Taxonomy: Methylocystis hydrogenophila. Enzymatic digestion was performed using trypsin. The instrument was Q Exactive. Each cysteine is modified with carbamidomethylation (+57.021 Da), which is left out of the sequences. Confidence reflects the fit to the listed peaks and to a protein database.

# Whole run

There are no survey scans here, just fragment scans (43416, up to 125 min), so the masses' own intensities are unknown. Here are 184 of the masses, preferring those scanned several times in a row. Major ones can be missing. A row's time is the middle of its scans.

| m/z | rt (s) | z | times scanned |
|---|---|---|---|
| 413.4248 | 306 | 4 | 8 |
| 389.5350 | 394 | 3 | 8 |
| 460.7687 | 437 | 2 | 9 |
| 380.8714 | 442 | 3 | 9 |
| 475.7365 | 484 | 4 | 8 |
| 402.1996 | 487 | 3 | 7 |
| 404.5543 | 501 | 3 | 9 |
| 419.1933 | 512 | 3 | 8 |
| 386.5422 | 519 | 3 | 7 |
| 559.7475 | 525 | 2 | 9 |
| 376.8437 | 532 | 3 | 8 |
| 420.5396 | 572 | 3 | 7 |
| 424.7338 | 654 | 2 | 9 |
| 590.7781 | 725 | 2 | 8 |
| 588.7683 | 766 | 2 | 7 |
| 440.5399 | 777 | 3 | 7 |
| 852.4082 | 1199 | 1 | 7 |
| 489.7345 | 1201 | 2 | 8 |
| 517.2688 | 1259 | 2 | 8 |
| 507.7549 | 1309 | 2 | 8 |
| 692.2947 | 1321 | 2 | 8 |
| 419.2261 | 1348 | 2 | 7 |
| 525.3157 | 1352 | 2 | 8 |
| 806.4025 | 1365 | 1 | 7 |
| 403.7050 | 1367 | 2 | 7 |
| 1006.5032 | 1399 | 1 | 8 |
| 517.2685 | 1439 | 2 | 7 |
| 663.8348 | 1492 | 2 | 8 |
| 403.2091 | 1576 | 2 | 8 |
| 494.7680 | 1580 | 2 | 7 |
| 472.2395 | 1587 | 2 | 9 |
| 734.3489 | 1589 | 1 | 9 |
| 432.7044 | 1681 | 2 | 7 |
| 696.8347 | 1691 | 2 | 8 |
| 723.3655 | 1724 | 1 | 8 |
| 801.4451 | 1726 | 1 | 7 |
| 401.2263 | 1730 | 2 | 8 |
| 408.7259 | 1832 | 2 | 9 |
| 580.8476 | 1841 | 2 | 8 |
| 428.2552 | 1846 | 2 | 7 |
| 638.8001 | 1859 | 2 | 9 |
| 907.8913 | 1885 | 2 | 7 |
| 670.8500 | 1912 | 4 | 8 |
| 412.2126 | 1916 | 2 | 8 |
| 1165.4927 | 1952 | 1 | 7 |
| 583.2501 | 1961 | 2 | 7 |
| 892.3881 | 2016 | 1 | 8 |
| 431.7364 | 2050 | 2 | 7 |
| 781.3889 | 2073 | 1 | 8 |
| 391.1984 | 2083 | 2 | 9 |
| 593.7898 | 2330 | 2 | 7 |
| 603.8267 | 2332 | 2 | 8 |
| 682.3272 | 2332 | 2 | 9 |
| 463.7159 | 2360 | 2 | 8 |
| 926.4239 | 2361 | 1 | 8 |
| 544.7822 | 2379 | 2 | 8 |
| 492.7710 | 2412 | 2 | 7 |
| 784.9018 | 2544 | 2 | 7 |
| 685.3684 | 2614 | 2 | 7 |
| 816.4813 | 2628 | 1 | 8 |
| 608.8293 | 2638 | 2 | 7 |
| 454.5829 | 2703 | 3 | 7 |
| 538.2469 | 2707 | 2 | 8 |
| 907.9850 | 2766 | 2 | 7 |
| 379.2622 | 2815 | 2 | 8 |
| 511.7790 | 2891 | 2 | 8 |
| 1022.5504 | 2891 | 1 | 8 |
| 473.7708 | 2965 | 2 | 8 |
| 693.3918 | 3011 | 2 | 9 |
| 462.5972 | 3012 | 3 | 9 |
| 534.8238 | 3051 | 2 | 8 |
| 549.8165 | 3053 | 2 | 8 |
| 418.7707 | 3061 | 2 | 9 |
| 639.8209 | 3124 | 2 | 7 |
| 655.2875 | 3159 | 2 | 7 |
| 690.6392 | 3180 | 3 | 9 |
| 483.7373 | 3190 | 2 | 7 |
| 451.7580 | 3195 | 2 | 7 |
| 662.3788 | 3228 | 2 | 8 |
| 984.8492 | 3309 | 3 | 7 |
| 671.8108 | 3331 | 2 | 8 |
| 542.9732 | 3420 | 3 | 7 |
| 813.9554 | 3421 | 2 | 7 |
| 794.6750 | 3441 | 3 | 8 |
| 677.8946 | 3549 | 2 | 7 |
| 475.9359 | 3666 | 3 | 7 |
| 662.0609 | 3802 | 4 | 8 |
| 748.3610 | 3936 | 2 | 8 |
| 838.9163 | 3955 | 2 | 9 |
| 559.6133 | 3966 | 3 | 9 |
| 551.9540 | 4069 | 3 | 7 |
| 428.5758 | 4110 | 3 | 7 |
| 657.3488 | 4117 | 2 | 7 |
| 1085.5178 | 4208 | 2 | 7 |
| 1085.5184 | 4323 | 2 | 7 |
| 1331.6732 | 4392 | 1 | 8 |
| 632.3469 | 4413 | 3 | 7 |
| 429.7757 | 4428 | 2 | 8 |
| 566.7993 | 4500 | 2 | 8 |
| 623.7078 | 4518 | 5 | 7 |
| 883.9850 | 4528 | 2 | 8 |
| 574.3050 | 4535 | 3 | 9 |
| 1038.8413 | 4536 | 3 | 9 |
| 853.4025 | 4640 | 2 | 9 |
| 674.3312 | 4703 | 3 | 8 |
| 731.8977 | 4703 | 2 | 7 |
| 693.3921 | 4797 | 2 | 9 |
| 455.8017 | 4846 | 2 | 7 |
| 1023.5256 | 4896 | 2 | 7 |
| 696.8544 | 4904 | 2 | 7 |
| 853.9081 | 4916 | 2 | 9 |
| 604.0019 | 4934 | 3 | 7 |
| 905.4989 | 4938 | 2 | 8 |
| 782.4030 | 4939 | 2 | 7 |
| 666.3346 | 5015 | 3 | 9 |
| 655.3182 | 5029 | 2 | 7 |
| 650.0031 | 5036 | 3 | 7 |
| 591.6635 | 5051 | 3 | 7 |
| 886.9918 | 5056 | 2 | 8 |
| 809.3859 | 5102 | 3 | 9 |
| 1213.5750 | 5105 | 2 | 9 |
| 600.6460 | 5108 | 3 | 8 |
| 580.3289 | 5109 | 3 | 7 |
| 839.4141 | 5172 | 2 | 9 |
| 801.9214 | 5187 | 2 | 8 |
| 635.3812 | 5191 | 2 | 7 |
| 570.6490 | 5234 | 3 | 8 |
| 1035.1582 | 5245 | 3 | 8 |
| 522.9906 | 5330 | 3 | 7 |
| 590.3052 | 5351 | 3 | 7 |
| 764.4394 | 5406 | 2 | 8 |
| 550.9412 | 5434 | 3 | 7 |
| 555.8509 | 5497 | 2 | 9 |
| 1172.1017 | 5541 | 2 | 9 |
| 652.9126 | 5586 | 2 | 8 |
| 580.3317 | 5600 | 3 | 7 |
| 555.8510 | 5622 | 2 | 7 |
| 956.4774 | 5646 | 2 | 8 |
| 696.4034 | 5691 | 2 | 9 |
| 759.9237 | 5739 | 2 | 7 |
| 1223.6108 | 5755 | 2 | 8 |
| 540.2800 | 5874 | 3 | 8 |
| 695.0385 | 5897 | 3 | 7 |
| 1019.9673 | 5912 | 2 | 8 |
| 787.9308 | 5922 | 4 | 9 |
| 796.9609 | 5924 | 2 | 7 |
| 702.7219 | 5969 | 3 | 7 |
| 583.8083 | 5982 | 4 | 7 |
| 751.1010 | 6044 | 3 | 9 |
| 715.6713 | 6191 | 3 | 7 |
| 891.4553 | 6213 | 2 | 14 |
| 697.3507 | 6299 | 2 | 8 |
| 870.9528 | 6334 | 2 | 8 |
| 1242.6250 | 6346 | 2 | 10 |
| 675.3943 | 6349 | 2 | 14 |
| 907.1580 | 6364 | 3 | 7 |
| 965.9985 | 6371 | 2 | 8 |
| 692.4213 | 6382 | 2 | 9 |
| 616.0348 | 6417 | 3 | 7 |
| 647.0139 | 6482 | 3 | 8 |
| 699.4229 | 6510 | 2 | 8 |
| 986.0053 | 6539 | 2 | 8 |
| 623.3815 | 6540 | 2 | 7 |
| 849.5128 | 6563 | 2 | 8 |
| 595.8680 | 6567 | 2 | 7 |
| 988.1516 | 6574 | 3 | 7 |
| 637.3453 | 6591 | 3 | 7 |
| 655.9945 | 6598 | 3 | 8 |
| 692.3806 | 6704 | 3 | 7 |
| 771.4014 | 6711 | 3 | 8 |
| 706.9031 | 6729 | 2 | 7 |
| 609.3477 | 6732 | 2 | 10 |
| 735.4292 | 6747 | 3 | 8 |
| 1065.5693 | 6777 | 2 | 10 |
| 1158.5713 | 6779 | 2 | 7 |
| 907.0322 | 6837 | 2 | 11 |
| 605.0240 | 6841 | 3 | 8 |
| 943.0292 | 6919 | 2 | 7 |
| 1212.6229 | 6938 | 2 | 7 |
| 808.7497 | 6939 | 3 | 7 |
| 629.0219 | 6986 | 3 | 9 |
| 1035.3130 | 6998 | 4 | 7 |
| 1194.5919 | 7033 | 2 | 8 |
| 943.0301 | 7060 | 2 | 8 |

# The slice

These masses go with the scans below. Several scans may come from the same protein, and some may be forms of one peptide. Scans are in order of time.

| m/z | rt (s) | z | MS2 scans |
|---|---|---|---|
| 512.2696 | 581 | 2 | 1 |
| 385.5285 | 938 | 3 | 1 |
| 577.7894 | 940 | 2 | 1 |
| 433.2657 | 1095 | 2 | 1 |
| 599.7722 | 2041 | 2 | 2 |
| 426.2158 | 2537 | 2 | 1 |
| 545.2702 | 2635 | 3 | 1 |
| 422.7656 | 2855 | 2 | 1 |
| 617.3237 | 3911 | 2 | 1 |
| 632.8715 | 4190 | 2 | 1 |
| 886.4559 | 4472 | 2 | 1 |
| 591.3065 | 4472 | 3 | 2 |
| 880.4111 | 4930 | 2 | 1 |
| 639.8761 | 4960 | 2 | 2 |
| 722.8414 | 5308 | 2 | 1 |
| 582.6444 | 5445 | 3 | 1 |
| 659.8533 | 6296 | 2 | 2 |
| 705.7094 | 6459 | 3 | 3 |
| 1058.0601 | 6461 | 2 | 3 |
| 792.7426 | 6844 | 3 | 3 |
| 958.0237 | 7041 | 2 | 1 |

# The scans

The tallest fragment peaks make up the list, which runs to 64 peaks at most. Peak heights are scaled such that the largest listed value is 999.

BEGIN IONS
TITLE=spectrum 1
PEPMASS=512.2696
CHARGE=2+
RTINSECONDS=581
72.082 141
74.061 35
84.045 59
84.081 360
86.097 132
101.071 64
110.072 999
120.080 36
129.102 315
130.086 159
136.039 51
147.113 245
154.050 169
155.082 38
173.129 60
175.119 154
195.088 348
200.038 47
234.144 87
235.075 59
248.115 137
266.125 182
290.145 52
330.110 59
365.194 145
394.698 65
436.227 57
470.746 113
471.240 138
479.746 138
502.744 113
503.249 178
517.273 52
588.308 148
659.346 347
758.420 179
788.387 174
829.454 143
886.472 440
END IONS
Likeliest peptide: HGAVAAASPSR 99%
From: Sulfate adenylyltransferase subunit 1 (cysN, A0A3G8M5G0, Methylocystis rosea)
Peaks accounted for: 72.082 is imm(V), 110.072 is imm(H), 175.119 is y1, 195.088 is b2, 248.115 is b3-H2O, 266.125 is b3, 365.194 is b4, 436.227 is b5, 517.273 is y5, 588.308 is y6, 659.346 is y7, 758.420 is y8, 829.454 is y9, 886.472 is y10

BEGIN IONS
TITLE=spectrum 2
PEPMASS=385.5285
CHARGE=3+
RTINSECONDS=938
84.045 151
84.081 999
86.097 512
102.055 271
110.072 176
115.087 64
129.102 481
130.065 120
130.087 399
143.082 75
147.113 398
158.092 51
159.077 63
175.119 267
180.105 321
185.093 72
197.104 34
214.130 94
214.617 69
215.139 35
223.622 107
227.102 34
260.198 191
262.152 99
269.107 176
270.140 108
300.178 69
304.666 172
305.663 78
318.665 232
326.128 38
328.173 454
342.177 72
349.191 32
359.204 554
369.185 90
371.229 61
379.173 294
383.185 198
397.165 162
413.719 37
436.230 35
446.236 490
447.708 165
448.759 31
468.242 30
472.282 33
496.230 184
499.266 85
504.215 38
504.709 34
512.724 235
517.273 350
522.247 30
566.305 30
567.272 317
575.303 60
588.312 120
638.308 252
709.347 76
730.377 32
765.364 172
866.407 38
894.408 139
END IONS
Compared with scan 1, the neutral mass is about 131.04 Da heavier. The peaks in common include scan 1's y1, y5 and y6. Moved by the same mass: that scan's b2 to 326.128 (b3 here), b3 to 397.165 (b4 here), b4 to 496.230 (b5 here), b5 to 567.272 (b6 here).
Likeliest peptide: MHGAVAAASPSR 99%
From: Sulfate adenylyltransferase subunit 1 (cysN, A0A3G8M5G0, Methylocystis rosea)
Peaks accounted for: 110.072 is imm(H), 158.092 is y1-NH3, 175.119 is y1, 180.105 is y3²⁺, 214.617 is y4-H2O²⁺, 223.622 is y4²⁺, 262.152 is y2, 269.107 is b2, 326.128 is b3, 342.177 is y3-NH3, 359.204 is y3, 397.165 is b4, 446.236 is y4, 468.242 is a5, 496.230 is b5, 499.266 is y5-H2O, 517.273 is y5, 567.272 is b6, 588.312 is y6, 638.308 is b7, 709.347 is b8

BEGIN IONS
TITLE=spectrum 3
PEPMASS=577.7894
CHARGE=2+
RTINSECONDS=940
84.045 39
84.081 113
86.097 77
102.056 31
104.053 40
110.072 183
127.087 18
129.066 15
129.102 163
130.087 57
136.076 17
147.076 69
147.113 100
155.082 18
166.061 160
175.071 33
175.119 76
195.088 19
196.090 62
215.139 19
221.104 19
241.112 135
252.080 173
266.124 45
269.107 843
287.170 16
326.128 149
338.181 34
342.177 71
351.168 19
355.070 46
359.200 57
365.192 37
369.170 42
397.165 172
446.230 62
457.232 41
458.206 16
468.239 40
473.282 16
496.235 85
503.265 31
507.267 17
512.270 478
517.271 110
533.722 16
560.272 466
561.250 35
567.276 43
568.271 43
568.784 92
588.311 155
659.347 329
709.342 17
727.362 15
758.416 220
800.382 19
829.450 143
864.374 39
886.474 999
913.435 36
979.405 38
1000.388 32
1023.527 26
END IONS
Same neutral mass as scan 2, at another charge and at about the same time. Recurring here: scan 2's b5, b6, b8, y1, y3, y4, y5 and y6.
Likeliest peptide: MHGAVAAASPSR 99%
From: Sulfate adenylyltransferase subunit 1 (cysN, A0A3G8M5G0, Methylocystis rosea)
Peaks accounted for: 104.053 is imm(M), 110.072 is imm(H), 129.066 is int GA, 175.119 is y1, 195.088 is int HG, 241.112 is a2, 266.124 is int HGA, 269.107 is b2, 326.128 is b3, 342.177 is y3-NH3, 359.200 is y3, 365.192 is int HGAV, 369.170 is a4, 397.165 is b4, 446.230 is y4, 468.239 is a5, 496.235 is b5, 503.265 is y11-H2O²⁺, 512.270 is y11²⁺, 517.271 is y5, 567.276 is b6, 568.784 is parent-H2O²⁺, 588.311 is y6, 659.347 is y7, 709.342 is b8, 758.416 is y8, 829.450 is y9, 886.474 is y10, 1023.527 is y11

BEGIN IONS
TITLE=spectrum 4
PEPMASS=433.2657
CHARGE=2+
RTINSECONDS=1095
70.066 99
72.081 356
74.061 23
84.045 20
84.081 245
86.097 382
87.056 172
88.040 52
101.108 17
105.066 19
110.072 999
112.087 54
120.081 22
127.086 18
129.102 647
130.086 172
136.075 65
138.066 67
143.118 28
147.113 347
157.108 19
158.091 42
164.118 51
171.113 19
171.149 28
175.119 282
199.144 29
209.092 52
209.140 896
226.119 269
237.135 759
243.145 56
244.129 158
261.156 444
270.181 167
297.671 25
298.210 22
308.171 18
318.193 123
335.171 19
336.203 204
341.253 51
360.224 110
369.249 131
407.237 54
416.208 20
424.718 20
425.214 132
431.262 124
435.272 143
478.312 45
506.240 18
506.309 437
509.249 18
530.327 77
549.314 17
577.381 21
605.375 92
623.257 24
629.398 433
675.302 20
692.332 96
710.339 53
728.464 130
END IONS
Likeliest peptide: HVVVAVNK 99%
From: Sulfate adenylyltransferase subunit 1 (cysN, A0A3G8M5G0, Methylocystis rosea)
Peaks accounted for: 72.081 is imm(V), 84.081 is imm(K-NH3), 87.056 is imm(N), 101.108 is imm(K), 110.072 is imm(H), 129.102 is y1-H2O, 130.086 is y1-NH3, 143.118 is int VA-CO, 147.113 is y1, 171.113 is int VA, 171.149 is int VV-CO, 199.144 is int VV, 209.140 is a2, 237.135 is b2, 243.145 is y2-H2O, 244.129 is y2-NH3, 261.156 is y2, 270.181 is int VVA, 298.210 is int VVV, 318.193 is b3-H2O, 336.203 is b3, 360.224 is y3, 369.249 is int VVVA, 431.262 is y4, 435.272 is b4, 478.312 is a5, 506.309 is b5, 530.327 is y5, 577.381 is a6, 605.375 is b6, 629.398 is y6, 728.464 is y7

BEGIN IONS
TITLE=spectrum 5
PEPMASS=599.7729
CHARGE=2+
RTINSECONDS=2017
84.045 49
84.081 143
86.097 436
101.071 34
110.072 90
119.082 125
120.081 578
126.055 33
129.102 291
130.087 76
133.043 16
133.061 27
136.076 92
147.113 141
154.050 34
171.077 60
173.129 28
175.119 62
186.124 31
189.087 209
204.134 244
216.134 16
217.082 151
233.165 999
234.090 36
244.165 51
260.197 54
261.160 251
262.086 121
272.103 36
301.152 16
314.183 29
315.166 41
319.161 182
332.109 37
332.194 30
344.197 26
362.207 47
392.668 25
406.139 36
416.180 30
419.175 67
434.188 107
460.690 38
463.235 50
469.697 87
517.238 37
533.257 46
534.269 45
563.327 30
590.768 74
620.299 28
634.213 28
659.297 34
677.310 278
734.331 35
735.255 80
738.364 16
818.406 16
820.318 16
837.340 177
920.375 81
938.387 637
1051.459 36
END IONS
Likeliest peptide: FITCGSVDDGK 99%
From: Sulfate adenylyltransferase subunit 1 (cysN, A0A3G8M5G0, Methylocystis rosea)
Peaks accounted for: 84.081 is imm(K-NH3), 86.097 is imm(L/I), 120.081 is imm(F), 129.102 is y1-H2O, 130.087 is y1-NH3, 133.043 is imm(C(cam)), 147.113 is y1, 186.124 is y2-H2O, 204.134 is y2, 233.165 is a2, 234.090 is int TC-CO, 261.160 is b2, 262.086 is int TC, 301.152 is y3-H2O, 319.161 is y3, 344.197 is b3-H2O, 362.207 is b3, 406.139 is int TCGS, 416.180 is y4-H2O, 419.175 is y8²⁺, 434.188 is y4, 460.690 is y9-H2O²⁺, 469.697 is y9²⁺, 517.238 is y10-H2O²⁺, 533.257 is y5, 590.768 is parent-H2O²⁺, 659.297 is y7-H2O, 677.310 is y7, 820.318 is y8-NH3, 837.340 is y8, 920.375 is y9-H2O, 938.387 is y9

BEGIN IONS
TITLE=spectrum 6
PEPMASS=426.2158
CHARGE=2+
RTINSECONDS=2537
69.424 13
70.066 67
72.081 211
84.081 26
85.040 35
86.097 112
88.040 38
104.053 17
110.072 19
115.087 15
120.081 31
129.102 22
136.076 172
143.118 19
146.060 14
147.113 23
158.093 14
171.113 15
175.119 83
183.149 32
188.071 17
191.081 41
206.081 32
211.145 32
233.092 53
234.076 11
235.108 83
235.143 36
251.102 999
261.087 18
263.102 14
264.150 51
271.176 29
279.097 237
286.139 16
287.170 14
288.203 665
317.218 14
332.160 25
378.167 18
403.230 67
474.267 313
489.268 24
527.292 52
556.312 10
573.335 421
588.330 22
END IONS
Likeliest peptide: DYVADLR 98%
From: Chaperone protein HtpG (htpG, A0A3G8M6X8, Methylocystis rosea)
Peaks accounted for: 72.081 is imm(V), 86.097 is imm(L/I), 88.040 is a1, 136.076 is imm(Y), 143.118 is int VA-CO, 158.093 is y1-NH3, 171.113 is int VA, 175.119 is y1, 251.102 is a2, 261.087 is b2-H2O, 271.176 is y2-NH3, 279.097 is b2, 286.139 is int VAD, 287.170 is y5²⁺, 288.203 is y2, 378.167 is b3, 403.230 is y3, 474.267 is y4, 556.312 is y5-NH3, 573.335 is y5

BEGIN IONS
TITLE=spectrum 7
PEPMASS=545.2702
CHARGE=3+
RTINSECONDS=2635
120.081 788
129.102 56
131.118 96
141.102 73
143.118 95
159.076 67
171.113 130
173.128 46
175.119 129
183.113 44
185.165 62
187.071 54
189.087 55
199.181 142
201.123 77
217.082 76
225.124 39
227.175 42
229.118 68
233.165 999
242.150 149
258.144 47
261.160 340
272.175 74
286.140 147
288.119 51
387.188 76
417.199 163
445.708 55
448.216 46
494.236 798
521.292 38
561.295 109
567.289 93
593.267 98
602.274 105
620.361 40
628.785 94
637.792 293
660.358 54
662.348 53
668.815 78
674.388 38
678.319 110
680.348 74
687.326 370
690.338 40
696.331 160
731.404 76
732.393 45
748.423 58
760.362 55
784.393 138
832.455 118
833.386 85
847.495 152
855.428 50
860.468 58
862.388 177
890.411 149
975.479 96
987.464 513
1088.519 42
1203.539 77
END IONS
Likeliest peptide: FIVADTPGHEQYTR 99%
From: Sulfate adenylyltransferase subunit 1 (cysN, A0A3G8M5G0, Methylocystis rosea)
Peaks accounted for: 120.081 is imm(F), 143.118 is int VA-CO, 159.076 is int AD-CO, 171.113 is int VA, 175.119 is y1, 187.071 is int AD, 189.087 is int DT-CO, 217.082 is int DT, 233.165 is a2, 261.160 is b2, 286.140 is int VAD, 288.119 is int ADT, 387.188 is int VADT, 417.199 is y6²⁺, 445.708 is y7²⁺, 494.236 is y8²⁺, 567.289 is y4, 593.267 is y10-H2O²⁺, 602.274 is y10²⁺, 628.785 is y11-H2O²⁺, 637.792 is y11²⁺, 678.319 is y5-H2O, 687.326 is y12²⁺, 696.331 is y5, 833.386 is y6, 890.411 is y7, 987.464 is y8, 1088.519 is y9, 1203.539 is y10

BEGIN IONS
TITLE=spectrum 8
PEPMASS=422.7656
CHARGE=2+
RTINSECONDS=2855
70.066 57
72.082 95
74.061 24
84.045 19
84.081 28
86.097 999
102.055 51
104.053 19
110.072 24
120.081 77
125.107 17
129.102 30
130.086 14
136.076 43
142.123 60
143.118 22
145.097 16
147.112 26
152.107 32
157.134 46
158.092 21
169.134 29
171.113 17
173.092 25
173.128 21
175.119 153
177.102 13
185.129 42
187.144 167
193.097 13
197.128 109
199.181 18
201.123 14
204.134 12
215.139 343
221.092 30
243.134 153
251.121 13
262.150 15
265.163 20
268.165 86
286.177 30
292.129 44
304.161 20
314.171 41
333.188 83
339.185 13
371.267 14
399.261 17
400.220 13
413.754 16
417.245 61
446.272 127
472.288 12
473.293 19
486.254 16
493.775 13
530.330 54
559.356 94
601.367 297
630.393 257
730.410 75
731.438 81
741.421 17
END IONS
Likeliest peptide: LTALLASR 99%
From: Chaperone protein HtpG (htpG, A0A3G8M6X8, Methylocystis rosea)
Peaks accounted for: 74.061 is imm(T), 86.097 is imm(L/I), 145.097 is int TA-CO, 157.134 is int AL-CO, 158.092 is y1-NH3, 173.092 is int TA, 175.119 is y1, 185.129 is int AL, 187.144 is a2, 197.128 is b2-H2O, 215.139 is b2, 262.150 is y2, 268.165 is b3-H2O, 286.177 is b3, 333.188 is y3, 371.267 is a4, 399.261 is b4, 446.272 is y4, 559.356 is y5, 630.393 is y6, 731.438 is y7

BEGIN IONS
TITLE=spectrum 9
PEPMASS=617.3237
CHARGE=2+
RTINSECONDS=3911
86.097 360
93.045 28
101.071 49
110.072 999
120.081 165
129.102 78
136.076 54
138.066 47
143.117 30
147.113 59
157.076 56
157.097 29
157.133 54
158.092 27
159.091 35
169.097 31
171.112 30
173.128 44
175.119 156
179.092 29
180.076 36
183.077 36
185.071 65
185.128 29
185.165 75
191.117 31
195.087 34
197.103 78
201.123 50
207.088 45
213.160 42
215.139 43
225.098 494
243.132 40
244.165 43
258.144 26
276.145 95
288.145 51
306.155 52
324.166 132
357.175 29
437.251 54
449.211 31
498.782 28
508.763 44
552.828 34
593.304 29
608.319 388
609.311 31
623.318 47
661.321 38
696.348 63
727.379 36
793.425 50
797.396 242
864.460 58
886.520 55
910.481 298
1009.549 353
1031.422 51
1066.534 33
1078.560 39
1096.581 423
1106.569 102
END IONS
Likeliest peptide: HSVITSMFGVR 99%
From: Sulfate adenylyltransferase subunit 1 (cysN, A0A3G8M5G0, Methylocystis rosea)
Peaks accounted for: 86.097 is imm(L/I), 110.072 is imm(H), 120.081 is imm(F), 129.102 is int GV-CO, 157.097 is int GV, 158.092 is y1-NH3, 175.119 is y1, 185.165 is int VI-CO, 197.103 is a2, 207.088 is b2-H2O, 213.160 is int VI, 215.139 is int IT, 225.098 is b2, 306.155 is b3-H2O, 324.166 is b3, 437.251 is b4, 608.319 is parent-H2O²⁺, 696.348 is y6, 797.396 is y7, 910.481 is y8, 1009.549 is y9, 1096.581 is y10

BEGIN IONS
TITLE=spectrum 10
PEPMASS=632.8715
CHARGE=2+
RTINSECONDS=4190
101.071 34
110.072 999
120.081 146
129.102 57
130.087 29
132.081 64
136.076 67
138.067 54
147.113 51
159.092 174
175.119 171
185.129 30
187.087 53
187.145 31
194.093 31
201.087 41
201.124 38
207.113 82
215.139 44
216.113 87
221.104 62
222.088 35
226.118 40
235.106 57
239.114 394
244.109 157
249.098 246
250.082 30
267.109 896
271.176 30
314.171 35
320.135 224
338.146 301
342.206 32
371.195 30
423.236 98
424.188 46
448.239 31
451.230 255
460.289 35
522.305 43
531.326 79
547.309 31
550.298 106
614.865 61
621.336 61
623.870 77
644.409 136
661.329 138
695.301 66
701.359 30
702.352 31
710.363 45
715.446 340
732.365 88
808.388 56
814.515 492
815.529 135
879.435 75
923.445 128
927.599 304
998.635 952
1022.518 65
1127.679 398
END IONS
Likeliest peptide: HEAIVALATALR 99%
From: Chaperone protein HtpG (htpG, A0A3G8M6X8, Methylocystis rosea)
Peaks accounted for: 110.072 is imm(H), 175.119 is y1, 185.129 is int AI, 201.087 is int EA, 239.114 is a2, 249.098 is b2-H2O, 267.109 is b2, 271.176 is y2-NH3, 314.171 is int EAI, 320.135 is b3-H2O, 338.146 is b3, 423.236 is a4, 451.230 is b4, 460.289 is y4, 522.305 is a5, 531.326 is y5, 550.298 is b5, 621.336 is b6, 623.870 is parent-H2O²⁺, 644.409 is y6, 715.446 is y7, 814.515 is y8, 927.599 is y9, 998.635 is y10, 1127.679 is y11

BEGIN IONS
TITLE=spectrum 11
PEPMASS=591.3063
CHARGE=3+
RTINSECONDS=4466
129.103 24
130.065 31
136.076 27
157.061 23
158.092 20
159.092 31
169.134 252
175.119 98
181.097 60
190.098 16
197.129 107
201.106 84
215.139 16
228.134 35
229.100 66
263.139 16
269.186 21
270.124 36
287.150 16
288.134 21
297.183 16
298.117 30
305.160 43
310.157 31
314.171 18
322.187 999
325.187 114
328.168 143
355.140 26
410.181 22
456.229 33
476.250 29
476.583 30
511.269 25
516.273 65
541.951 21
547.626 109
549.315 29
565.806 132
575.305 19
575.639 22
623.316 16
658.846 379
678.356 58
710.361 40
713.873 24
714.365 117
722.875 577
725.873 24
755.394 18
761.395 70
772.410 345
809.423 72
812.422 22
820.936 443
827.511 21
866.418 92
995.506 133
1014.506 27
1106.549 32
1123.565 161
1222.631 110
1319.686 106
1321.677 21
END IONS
Likeliest peptide: MPVQWVNRPNLDFR 99%
From: Sulfate adenylyltransferase subunit 1 (cysN, A0A3G8M5G0, Methylocystis rosea)
Peaks accounted for: 158.092 is y1-NH3, 159.092 is imm(W), 169.134 is int PV-CO, 175.119 is y1, 197.129 is int PV, 201.106 is a2, 228.134 is int VQ, 229.100 is b2, 305.160 is y2-NH3, 310.157 is b3-H2O, 322.187 is y2, 325.187 is int PVQ, 328.168 is b3, 456.229 is b4, 511.269 is int PVQW, 516.273 is y8²⁺, 547.626 is y13³⁺, 565.806 is y9²⁺, 658.846 is y10²⁺, 713.873 is y11-H2O²⁺, 714.365 is y11-NH3²⁺, 722.875 is y11²⁺, 725.873 is b12²⁺, 761.395 is y6, 772.410 is y12²⁺, 812.422 is y13-NH3²⁺, 820.936 is y13²⁺, 1014.506 is y8-NH3

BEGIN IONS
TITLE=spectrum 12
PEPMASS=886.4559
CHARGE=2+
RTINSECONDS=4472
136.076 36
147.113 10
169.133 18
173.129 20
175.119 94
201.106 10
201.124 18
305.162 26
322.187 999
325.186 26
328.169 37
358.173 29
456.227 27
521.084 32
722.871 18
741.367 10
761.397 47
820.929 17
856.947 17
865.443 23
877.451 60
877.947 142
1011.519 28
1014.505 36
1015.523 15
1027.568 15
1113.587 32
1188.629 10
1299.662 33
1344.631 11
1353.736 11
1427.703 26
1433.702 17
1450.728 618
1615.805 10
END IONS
Same neutral mass as scan 11, in a different charge state and at about the same time. Shared peaks include that scan's b3, b4, y1, y2, y6, y11²⁺ and y13²⁺.
Likeliest peptide: MPVQWVNRPNLDFR 99%
From: Sulfate adenylyltransferase subunit 1 (cysN, A0A3G8M5G0, Methylocystis rosea)
Peaks accounted for: 175.119 is y1, 201.106 is a2, 305.162 is y2-NH3, 322.187 is y2, 325.186 is int PVQ, 328.169 is b3, 456.227 is b4, 722.871 is y11²⁺, 741.367 is b6, 761.397 is y6, 820.929 is y13²⁺, 877.451 is parent-H2O²⁺, 877.947 is parent-NH3²⁺, 1011.519 is b8, 1014.505 is y8-NH3, 1113.587 is y9-NH3, 1299.662 is y10-NH3, 1427.703 is y11-NH3, 1433.702 is b12-NH3, 1450.728 is b12

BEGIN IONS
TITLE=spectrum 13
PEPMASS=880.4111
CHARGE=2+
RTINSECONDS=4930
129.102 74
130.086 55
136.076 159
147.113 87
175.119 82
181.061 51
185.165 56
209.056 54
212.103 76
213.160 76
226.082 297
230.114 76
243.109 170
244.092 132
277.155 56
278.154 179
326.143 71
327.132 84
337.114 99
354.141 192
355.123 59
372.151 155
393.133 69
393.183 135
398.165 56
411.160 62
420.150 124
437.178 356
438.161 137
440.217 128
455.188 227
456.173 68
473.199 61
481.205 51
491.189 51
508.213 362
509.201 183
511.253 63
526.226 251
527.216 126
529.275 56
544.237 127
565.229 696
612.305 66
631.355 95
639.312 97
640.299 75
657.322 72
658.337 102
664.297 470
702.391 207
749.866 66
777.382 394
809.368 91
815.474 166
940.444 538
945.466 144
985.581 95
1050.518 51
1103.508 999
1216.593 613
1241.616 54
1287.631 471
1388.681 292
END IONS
Likeliest peptide: ENQTAIYYLVGDDMK 99%
From: Chaperone protein HtpG (htpG, A0A3G8M6X8, Methylocystis rosea)
Peaks accounted for: 129.102 is y1-H2O, 130.086 is y1-NH3, 136.076 is imm(Y), 147.113 is y1, 185.165 is int LV-CO, 212.103 is int QT-H2O, 213.160 is int LV, 226.082 is b2-H2O, 230.114 is int QT, 243.109 is int NQ, 244.092 is b2, 277.155 is int IY, 278.154 is y2, 327.132 is int YY, 354.141 is b3-H2O, 355.123 is b3-NH3, 372.151 is b3, 393.183 is y3, 440.217 is int IYY, 455.188 is b4-H2O, 456.173 is b4-NH3, 473.199 is b4, 508.213 is y4, 511.253 is int AIYY, 526.226 is b5-H2O, 544.237 is b5, 565.229 is y5, 639.312 is b6-H2O, 640.299 is b6-NH3, 657.322 is b6, 664.297 is y6, 749.866 is y13-H2O²⁺, 777.382 is y7, 940.444 is y8, 1103.508 is y9, 1216.593 is y10, 1287.631 is y11, 1388.681 is y12

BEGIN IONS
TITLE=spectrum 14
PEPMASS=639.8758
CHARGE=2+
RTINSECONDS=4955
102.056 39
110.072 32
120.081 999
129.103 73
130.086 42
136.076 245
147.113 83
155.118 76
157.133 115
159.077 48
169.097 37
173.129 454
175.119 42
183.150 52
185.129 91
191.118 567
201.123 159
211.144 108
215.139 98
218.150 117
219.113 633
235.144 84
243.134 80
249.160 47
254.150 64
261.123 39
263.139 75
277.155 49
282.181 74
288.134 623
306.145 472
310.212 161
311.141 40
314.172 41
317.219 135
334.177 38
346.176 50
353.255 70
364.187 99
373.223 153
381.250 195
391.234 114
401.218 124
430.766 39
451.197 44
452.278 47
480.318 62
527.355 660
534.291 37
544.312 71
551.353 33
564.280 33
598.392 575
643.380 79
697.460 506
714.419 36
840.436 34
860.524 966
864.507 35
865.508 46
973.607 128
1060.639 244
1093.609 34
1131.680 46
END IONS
Likeliest peptide: FASIYVAPLVAK 99%
From: Sulfate adenylyltransferase subunit 1 (cysN, A0A3G8M5G0, Methylocystis rosea)
Peaks accounted for: 120.081 is imm(F), 129.103 is y1-H2O, 130.086 is y1-NH3, 136.076 is imm(Y), 147.113 is y1, 159.077 is int AS, 169.097 is int AP, 183.150 is int PL-CO, 191.118 is a2, 201.123 is y2-NH3, 211.144 is int PL, 218.150 is y2, 219.113 is b2, 235.144 is int YV-CO, 249.160 is int IY-CO, 263.139 is int YV, 277.155 is int IY, 282.181 is int APL, 288.134 is b3-H2O, 306.145 is b3, 310.212 is int PLV, 317.219 is y3, 334.177 is int YVA, 346.176 is int SIY-H2O, 364.187 is int SIY, 381.250 is int VAPL, 401.218 is b4-H2O, 430.766 is y8²⁺, 527.355 is y5, 564.280 is b5-H2O, 598.392 is y6, 697.460 is y7, 860.524 is y8, 973.607 is y9, 1060.639 is y10, 1131.680 is y11

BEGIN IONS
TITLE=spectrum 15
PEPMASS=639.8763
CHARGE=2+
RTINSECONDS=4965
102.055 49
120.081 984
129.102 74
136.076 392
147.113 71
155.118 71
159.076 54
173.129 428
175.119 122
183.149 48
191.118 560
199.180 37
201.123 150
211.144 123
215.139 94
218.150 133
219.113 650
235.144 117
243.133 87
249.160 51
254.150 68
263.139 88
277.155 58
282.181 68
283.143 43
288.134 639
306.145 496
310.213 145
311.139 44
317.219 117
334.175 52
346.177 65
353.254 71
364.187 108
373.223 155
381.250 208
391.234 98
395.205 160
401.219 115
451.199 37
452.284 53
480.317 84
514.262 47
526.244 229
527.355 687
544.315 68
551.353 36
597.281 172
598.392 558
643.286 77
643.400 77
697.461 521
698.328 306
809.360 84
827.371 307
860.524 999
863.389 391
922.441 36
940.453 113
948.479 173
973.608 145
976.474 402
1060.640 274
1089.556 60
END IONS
Same precursor as scan 14 and at about the same time. The peaks in common include scan 14's y2, y3, y5, y6, y7, y8, y9 and y10.
Likeliest peptide: FASIYVAPLVAK 99%
From: Sulfate adenylyltransferase subunit 1 (cysN, A0A3G8M5G0, Methylocystis rosea)
Peaks accounted for: 120.081 is imm(F), 129.102 is y1-H2O, 136.076 is imm(Y), 147.113 is y1, 159.076 is int AS, 183.149 is int PL-CO, 191.118 is a2, 201.123 is y2-NH3, 211.144 is int PL, 218.150 is y2, 219.113 is b2, 235.144 is int YV-CO, 249.160 is int IY-CO, 263.139 is int YV, 277.155 is int IY, 282.181 is int APL, 288.134 is b3-H2O, 306.145 is b3, 310.213 is int PLV, 317.219 is y3, 334.175 is int YVA, 346.177 is int SIY-H2O, 364.187 is int SIY, 381.250 is int VAPL, 401.219 is b4-H2O, 527.355 is y5, 598.392 is y6, 697.461 is y7, 860.524 is y8, 973.608 is y9, 1060.640 is y10
Another precursor seems to contribute: IREDEYGLLETAMGYR (3+, m/z 639.31): 175.119 is y1, 395.205 is y3, 514.262 is b4, 526.244 is y4, 597.281 is y5, 698.328 is y6, 827.371 is y7, 863.389 is b7, 940.453 is y8, 976.474 is b8, 1089.556 is b9

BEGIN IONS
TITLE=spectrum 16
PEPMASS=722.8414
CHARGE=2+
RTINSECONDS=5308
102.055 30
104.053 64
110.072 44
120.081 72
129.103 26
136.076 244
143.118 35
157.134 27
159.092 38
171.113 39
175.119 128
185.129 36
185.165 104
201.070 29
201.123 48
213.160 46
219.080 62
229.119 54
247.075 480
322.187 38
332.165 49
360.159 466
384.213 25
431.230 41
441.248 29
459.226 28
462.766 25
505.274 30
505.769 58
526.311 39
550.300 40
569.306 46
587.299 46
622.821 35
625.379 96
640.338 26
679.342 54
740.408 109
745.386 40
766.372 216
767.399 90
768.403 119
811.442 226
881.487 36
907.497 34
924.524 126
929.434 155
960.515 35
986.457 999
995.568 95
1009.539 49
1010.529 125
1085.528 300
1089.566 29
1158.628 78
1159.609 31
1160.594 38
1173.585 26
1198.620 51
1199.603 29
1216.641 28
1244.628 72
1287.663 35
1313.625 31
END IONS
Likeliest peptide: MDLVGYSEEVFR 99%
From: Sulfate adenylyltransferase subunit 1 (cysN, A0A3G8M5G0, Methylocystis rosea)
Peaks accounted for: 102.055 is imm(E), 104.053 is imm(M), 120.081 is imm(F), 136.076 is imm(Y), 175.119 is y1, 185.165 is int LV-CO, 201.123 is int DL-CO, 213.160 is int LV, 219.080 is a2, 229.119 is int DL, 247.075 is b2, 322.187 is y2, 332.165 is a3, 360.159 is b3, 431.230 is a4, 459.226 is b4, 550.300 is y4, 679.342 is y5, 766.372 is y6, 929.434 is y7, 986.457 is y8, 1085.528 is y9, 1198.620 is y10
Another precursor seems to contribute: RPLSNAQIEYAIADVTHLR (3+, m/z 723.06): 526.311 is y4, 625.379 is y5, 740.408 is y6, 811.442 is y7, 924.524 is y8, 995.568 is y9, 1009.539 is b9, 1158.628 is y10, 1287.663 is y11

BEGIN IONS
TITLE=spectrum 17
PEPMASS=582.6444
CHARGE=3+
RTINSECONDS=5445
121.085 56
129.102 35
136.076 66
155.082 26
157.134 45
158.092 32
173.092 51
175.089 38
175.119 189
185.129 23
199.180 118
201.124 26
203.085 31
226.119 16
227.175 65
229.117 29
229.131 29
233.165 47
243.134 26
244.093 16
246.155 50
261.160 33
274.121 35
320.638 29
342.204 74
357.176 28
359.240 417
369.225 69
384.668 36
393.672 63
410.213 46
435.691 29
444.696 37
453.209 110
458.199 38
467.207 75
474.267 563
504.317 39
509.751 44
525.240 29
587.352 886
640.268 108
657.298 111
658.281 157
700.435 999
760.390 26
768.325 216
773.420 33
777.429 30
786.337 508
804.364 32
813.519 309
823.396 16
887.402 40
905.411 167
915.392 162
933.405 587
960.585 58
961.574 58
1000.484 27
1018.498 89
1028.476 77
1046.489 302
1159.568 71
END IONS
Likeliest peptide: EAARDDQFLLLDLAR 99%
From: Chaperone protein HtpG (htpG, A0A3G8M6X8, Methylocystis rosea)
Peaks accounted for: 157.134 is int LA-CO, 158.092 is y1-NH3, 173.092 is a2, 175.119 is y1, 185.129 is int LA, 199.180 is int LL-CO, 201.124 is int LD-CO, 227.175 is int LL, 229.117 is int LD, 229.131 is y2-NH3, 233.165 is int FL-CO, 244.093 is int DQ, 246.155 is y2, 261.160 is int FL, 320.638 is b6-H2O²⁺, 342.204 is y6-NH3²⁺, 359.240 is y3, 384.668 is b7-H2O²⁺, 393.672 is b7²⁺, 410.213 is b4-H2O, 458.199 is b8-H2O²⁺, 467.207 is b8²⁺, 474.267 is y4, 525.240 is b5-H2O, 587.352 is y5, 640.268 is b6-H2O, 658.281 is b6, 700.435 is y6, 768.325 is b7-H2O, 773.420 is y13²⁺, 786.337 is b7, 813.519 is y7, 905.411 is a8, 915.392 is b8-H2O, 933.405 is b8, 960.585 is y8, 1018.498 is a9, 1028.476 is b9-H2O, 1046.489 is b9, 1159.568 is b10

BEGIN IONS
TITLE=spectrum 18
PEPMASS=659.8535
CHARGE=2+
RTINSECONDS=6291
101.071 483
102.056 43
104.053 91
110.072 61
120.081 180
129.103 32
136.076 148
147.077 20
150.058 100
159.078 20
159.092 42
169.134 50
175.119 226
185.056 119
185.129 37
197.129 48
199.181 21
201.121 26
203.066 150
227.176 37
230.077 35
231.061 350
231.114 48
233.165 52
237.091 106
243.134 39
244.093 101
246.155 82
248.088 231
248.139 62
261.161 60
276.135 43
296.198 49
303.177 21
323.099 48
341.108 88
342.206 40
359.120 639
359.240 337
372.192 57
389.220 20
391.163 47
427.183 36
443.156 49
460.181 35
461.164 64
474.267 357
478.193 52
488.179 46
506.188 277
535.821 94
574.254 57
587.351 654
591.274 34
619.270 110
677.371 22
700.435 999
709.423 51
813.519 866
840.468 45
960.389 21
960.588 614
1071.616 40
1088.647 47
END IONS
Compared with scan 17, this peptide measures about 427.22 Da lighter. The peaks in common include scan 17's y1, y2, y3, y4, y5, y6, y7 and y8. Moved by the same mass: scan 17's b6 to 231.061 (b2 here), b7 to 359.120 (b3 here), b8 to 506.188 (b4 here), b9 to 619.270 (b5 here).
Likeliest peptide: DDQFLLLDLAR 99%
From: Chaperone protein HtpG (htpG, A0A3G8M6X8, Methylocystis rosea)
Peaks accounted for: 101.071 is imm(Q), 120.081 is imm(F), 175.119 is y1, 185.129 is int LA, 199.181 is int LL-CO, 203.066 is a2, 227.176 is int LL, 231.061 is b2, 233.165 is int FL-CO, 244.093 is int DQ, 246.155 is y2, 248.139 is int QF-CO, 261.161 is int FL, 276.135 is int QF, 341.108 is b3-H2O, 342.206 is y6-NH3²⁺, 359.120 is b3, 359.240 is y3, 389.220 is int QFL, 391.163 is int DQF, 474.267 is y4, 478.193 is a4, 488.179 is b4-H2O, 506.188 is b4, 535.821 is y9-H2O²⁺, 587.351 is y5, 591.274 is a5, 619.270 is b5, 700.435 is y6, 813.519 is y7, 960.588 is y8, 1071.616 is y9-NH3, 1088.647 is y9

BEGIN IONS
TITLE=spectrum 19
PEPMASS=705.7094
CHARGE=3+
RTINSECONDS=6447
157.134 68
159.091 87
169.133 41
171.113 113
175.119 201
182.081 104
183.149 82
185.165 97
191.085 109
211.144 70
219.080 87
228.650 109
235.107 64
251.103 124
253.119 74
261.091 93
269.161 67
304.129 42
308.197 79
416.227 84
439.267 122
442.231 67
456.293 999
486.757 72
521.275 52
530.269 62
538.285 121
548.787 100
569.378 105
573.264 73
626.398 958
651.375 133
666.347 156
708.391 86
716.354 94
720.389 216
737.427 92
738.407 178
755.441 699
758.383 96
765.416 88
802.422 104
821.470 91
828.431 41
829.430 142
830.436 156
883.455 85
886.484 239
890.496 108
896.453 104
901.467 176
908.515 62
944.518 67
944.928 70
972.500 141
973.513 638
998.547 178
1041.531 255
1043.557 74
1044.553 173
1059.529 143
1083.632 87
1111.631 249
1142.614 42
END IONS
Likeliest peptide: VAPPLTELSYASMEGLPLAR 99%
From: a variant or close relative of Sulfate adenylyltransferase subunit 1 (cysN, A0A3G8M5G0, Methylocystis rosea)
Peaks accounted for: 171.113 is b2, 175.119 is y1, 183.149 is int PL-CO, 191.085 is int SM-CO, 211.144 is int PL, 219.080 is int SM, 228.650 is y4²⁺, 235.107 is int YA, 251.103 is int SY, 261.091 is int ME, 308.197 is int PPL, 439.267 is y4-NH3, 456.293 is y4, 538.285 is int PPLTE, 569.378 is y5, 626.398 is y6, 651.375 is int PPLTEL, 708.391 is b7, 737.427 is y7-H2O, 738.407 is y7-NH3, 755.441 is y7, 821.470 is b8, 886.484 is y8, 890.496 is b9-H2O, 908.515 is b9, 973.513 is y9, 1044.553 is y10, 1142.614 is b11

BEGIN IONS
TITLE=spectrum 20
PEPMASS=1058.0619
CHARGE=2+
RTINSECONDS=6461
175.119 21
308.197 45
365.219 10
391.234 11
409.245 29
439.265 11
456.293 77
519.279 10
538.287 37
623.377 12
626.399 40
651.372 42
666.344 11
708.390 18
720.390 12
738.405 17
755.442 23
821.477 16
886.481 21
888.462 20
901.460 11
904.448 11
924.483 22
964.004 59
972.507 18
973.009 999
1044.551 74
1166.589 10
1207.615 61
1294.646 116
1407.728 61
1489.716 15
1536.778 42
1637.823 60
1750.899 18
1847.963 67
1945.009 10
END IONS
The same neutral mass as scan 19, at another charge and at about the same time. The peaks in common include scan 19's b7, b8, y1, y4, y6, y7, y8 and y10.
Likeliest peptide: VAPPLTELSYASMEGLPLAR 99%
From: a variant or close relative of Sulfate adenylyltransferase subunit 1 (cysN, A0A3G8M5G0, Methylocystis rosea)
Peaks accounted for: 175.119 is y1, 308.197 is int PPL, 365.219 is b4, 409.245 is int PPLT, 439.265 is y4-NH3, 456.293 is y4, 538.287 is int PPLTE, 626.399 is y6, 651.372 is int PPLTEL, 708.390 is b7, 755.442 is y7, 821.477 is b8, 886.481 is y8, 924.483 is y17²⁺, 964.004 is y18-H2O²⁺, 973.009 is y18²⁺, 1044.551 is y10, 1207.615 is y11, 1294.646 is y12, 1407.728 is y13, 1489.716 is b14, 1536.778 is y14, 1637.823 is y15, 1750.899 is y16, 1847.963 is y17, 1945.009 is y18

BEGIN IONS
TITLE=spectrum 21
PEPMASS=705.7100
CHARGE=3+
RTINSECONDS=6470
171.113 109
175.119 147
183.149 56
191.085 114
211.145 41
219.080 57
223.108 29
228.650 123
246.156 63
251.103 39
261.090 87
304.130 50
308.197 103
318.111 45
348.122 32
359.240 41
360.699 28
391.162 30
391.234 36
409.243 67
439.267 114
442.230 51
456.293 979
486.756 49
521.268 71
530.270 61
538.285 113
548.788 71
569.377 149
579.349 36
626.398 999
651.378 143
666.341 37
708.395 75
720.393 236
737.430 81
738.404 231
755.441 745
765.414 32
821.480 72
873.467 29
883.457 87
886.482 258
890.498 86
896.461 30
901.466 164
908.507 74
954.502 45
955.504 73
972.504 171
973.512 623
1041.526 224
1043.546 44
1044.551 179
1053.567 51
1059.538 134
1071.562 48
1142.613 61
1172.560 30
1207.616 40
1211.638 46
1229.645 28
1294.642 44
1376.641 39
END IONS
The same neutral mass as scan 20, at another charge and at about the same time. Recurring here: that scan's y1, y4, y6, y7, y8, y10, y11 and y12.
Likeliest peptide: VAPPLTELSYASMEGLPLAR 99%
From: a variant or close relative of Sulfate adenylyltransferase subunit 1 (cysN, A0A3G8M5G0, Methylocystis rosea)
Peaks accounted for: 171.113 is b2, 175.119 is y1, 183.149 is int PL-CO, 191.085 is int SM-CO, 211.145 is int PL, 219.080 is int SM, 223.108 is int SY-CO, 228.650 is y4²⁺, 246.156 is y2, 251.103 is int SY, 261.090 is int ME, 308.197 is int PPL, 318.111 is int MEG, 348.122 is int SME, 359.240 is y3, 409.243 is int PPLT, 439.267 is y4-NH3, 456.293 is y4, 538.285 is int PPLTE, 569.377 is y5, 579.349 is b6, 626.398 is y6, 708.395 is b7, 737.430 is y7-H2O, 755.441 is y7, 821.480 is b8, 886.482 is y8, 890.498 is b9-H2O, 908.507 is b9, 955.504 is y9-H2O, 973.512 is y9, 1044.551 is y10, 1053.567 is b10-H2O, 1071.562 is b10, 1142.613 is b11, 1207.616 is y11, 1211.638 is b12-H2O, 1229.645 is b12, 1294.642 is y12

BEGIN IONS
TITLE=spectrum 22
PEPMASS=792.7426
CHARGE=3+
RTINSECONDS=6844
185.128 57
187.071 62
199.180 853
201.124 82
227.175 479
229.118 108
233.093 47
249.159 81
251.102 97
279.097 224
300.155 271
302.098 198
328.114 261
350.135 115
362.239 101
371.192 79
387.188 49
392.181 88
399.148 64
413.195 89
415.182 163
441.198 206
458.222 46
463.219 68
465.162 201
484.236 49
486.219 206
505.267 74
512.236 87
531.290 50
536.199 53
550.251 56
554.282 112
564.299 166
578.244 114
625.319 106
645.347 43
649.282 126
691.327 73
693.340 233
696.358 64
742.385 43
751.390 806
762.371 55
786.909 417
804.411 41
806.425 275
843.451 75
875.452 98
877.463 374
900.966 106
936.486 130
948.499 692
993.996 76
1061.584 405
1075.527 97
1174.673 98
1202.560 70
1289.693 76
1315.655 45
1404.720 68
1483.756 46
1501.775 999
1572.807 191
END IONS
Likeliest peptide: LLYDADLAPDDIIAALESDSKK 99%
From: Sulfate adenylyltransferase subunit 1 (cysN, A0A3G8M5G0, Methylocystis rosea)
Peaks accounted for: 185.128 is int LA, 187.071 is int DA, 199.180 is a2, 201.124 is int DL-CO, 227.175 is b2, 229.118 is int DL, 251.102 is int YD-CO, 279.097 is int YD, 300.155 is int ADL, 302.098 is int DAD, 328.114 is int PDD, 350.135 is int YDA, 362.239 is y3, 371.192 is int ADLA, 392.181 is int LYD, 399.148 is int APDD, 415.182 is int DADL, 441.198 is int PDDI, 463.219 is int LYDA, 465.162 is int YDAD, 505.267 is b4, 531.290 is y10²⁺, 554.282 is int PDDII, 564.299 is y5, 625.319 is int PDDIIA, 645.347 is y12²⁺, 691.327 is b6, 693.340 is y6, 742.385 is y14-H2O²⁺, 751.390 is y14²⁺, 786.909 is y15²⁺, 804.411 is b7, 806.425 is y7, 843.451 is y16²⁺, 875.452 is b8, 877.463 is y8, 900.966 is y17²⁺, 936.486 is y18²⁺, 948.499 is y9, 993.996 is y19²⁺, 1061.584 is y10, 1075.527 is y20²⁺, 1174.673 is y11, 1202.560 is b11, 1289.693 is y12, 1404.720 is y13, 1483.756 is y14-H2O, 1501.775 is y14, 1572.807 is y15

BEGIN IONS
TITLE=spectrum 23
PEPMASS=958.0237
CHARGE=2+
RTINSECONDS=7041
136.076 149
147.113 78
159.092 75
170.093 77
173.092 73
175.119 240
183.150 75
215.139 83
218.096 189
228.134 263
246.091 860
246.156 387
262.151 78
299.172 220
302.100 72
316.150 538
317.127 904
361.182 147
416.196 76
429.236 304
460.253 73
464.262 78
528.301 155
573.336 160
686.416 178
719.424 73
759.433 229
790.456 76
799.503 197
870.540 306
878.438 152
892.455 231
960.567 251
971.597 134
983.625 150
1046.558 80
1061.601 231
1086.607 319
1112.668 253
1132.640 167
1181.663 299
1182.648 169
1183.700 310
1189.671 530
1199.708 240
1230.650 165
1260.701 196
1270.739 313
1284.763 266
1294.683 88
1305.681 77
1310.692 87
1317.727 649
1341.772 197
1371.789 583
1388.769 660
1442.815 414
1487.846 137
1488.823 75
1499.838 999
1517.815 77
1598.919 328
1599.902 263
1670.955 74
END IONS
Likeliest peptide: NMAVGASTAELAILLVDAR 90%
From: Sulfate adenylyltransferase subunit 1 (cysN, A0A3G8M5G0, Methylocystis rosea)
Peaks accounted for: 173.092 is int TA, 175.119 is y1, 218.096 is a2, 228.134 is int AVG, 246.091 is b2, 246.156 is y2, 299.172 is int AVGA, 317.127 is b3, 361.182 is y3, 416.196 is b4, 460.253 is y4, 573.336 is y5, 686.416 is y6, 799.503 is y7, 870.540 is y8, 983.625 is y9, 1112.668 is y10, 1183.700 is y11, 1284.763 is y12, 1371.789 is y13, 1442.815 is y14, 1499.838 is y15, 1598.919 is y16

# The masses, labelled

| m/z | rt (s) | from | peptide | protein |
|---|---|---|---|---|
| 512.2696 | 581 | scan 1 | HGAVAAASPSR | cysN |
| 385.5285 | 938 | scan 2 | MHGAVAAASPSR | cysN |
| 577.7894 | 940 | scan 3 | MHGAVAAASPSR | cysN |
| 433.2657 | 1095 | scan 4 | HVVVAVNK | cysN |
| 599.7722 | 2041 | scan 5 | FITCGSVDDGK | cysN |
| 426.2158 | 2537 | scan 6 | DYVADLR | htpG |
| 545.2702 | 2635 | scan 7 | FIVADTPGHEQYTR | cysN |
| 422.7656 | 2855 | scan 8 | LTALLASR | htpG |
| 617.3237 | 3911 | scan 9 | HSVITSMFGVR | cysN |
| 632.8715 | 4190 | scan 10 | HEAIVALATALR | htpG |
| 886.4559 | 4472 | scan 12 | MPVQWVNRPNLDFR | cysN |
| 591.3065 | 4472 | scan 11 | MPVQWVNRPNLDFR | cysN |
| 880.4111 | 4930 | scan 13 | ENQTAIYYLVGDDMK | htpG |
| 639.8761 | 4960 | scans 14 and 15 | FASIYVAPLVAK | cysN |
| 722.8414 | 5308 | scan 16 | MDLVGYSEEVFR | cysN |
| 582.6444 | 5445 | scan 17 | EAARDDQFLLLDLAR | htpG |
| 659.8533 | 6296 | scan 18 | DDQFLLLDLAR | htpG |
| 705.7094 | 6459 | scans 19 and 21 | VAPPLTELSYASMEGLPLAR | a variant or close relative of cysN |
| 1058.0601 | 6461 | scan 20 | VAPPLTELSYASMEGLPLAR | a variant or close relative of cysN |
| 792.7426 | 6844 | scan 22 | LLYDADLAPDDIIAALESDSKK | cysN |
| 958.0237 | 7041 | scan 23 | NMAVGASTAELAILLVDAR | cysN |

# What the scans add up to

- Scans 1, 2, 3, 4, 5, 7, 9, 11, 12, 14, 15, 16, 19, 20, 21, 22 and 23: 12 peptides of Sulfate adenylyltransferase subunit 1 (cysN, A0A3G8M5G0, Methylocystis rosea) or of its close relatives.
- Scans 6, 8, 10, 13, 17 and 18: 6 peptides of Chaperone protein HtpG (htpG, A0A3G8M6X8, Methylocystis rosea). These scans cover residues 424-445, 581-592, 597-611 and 628-635 of its 636 residues.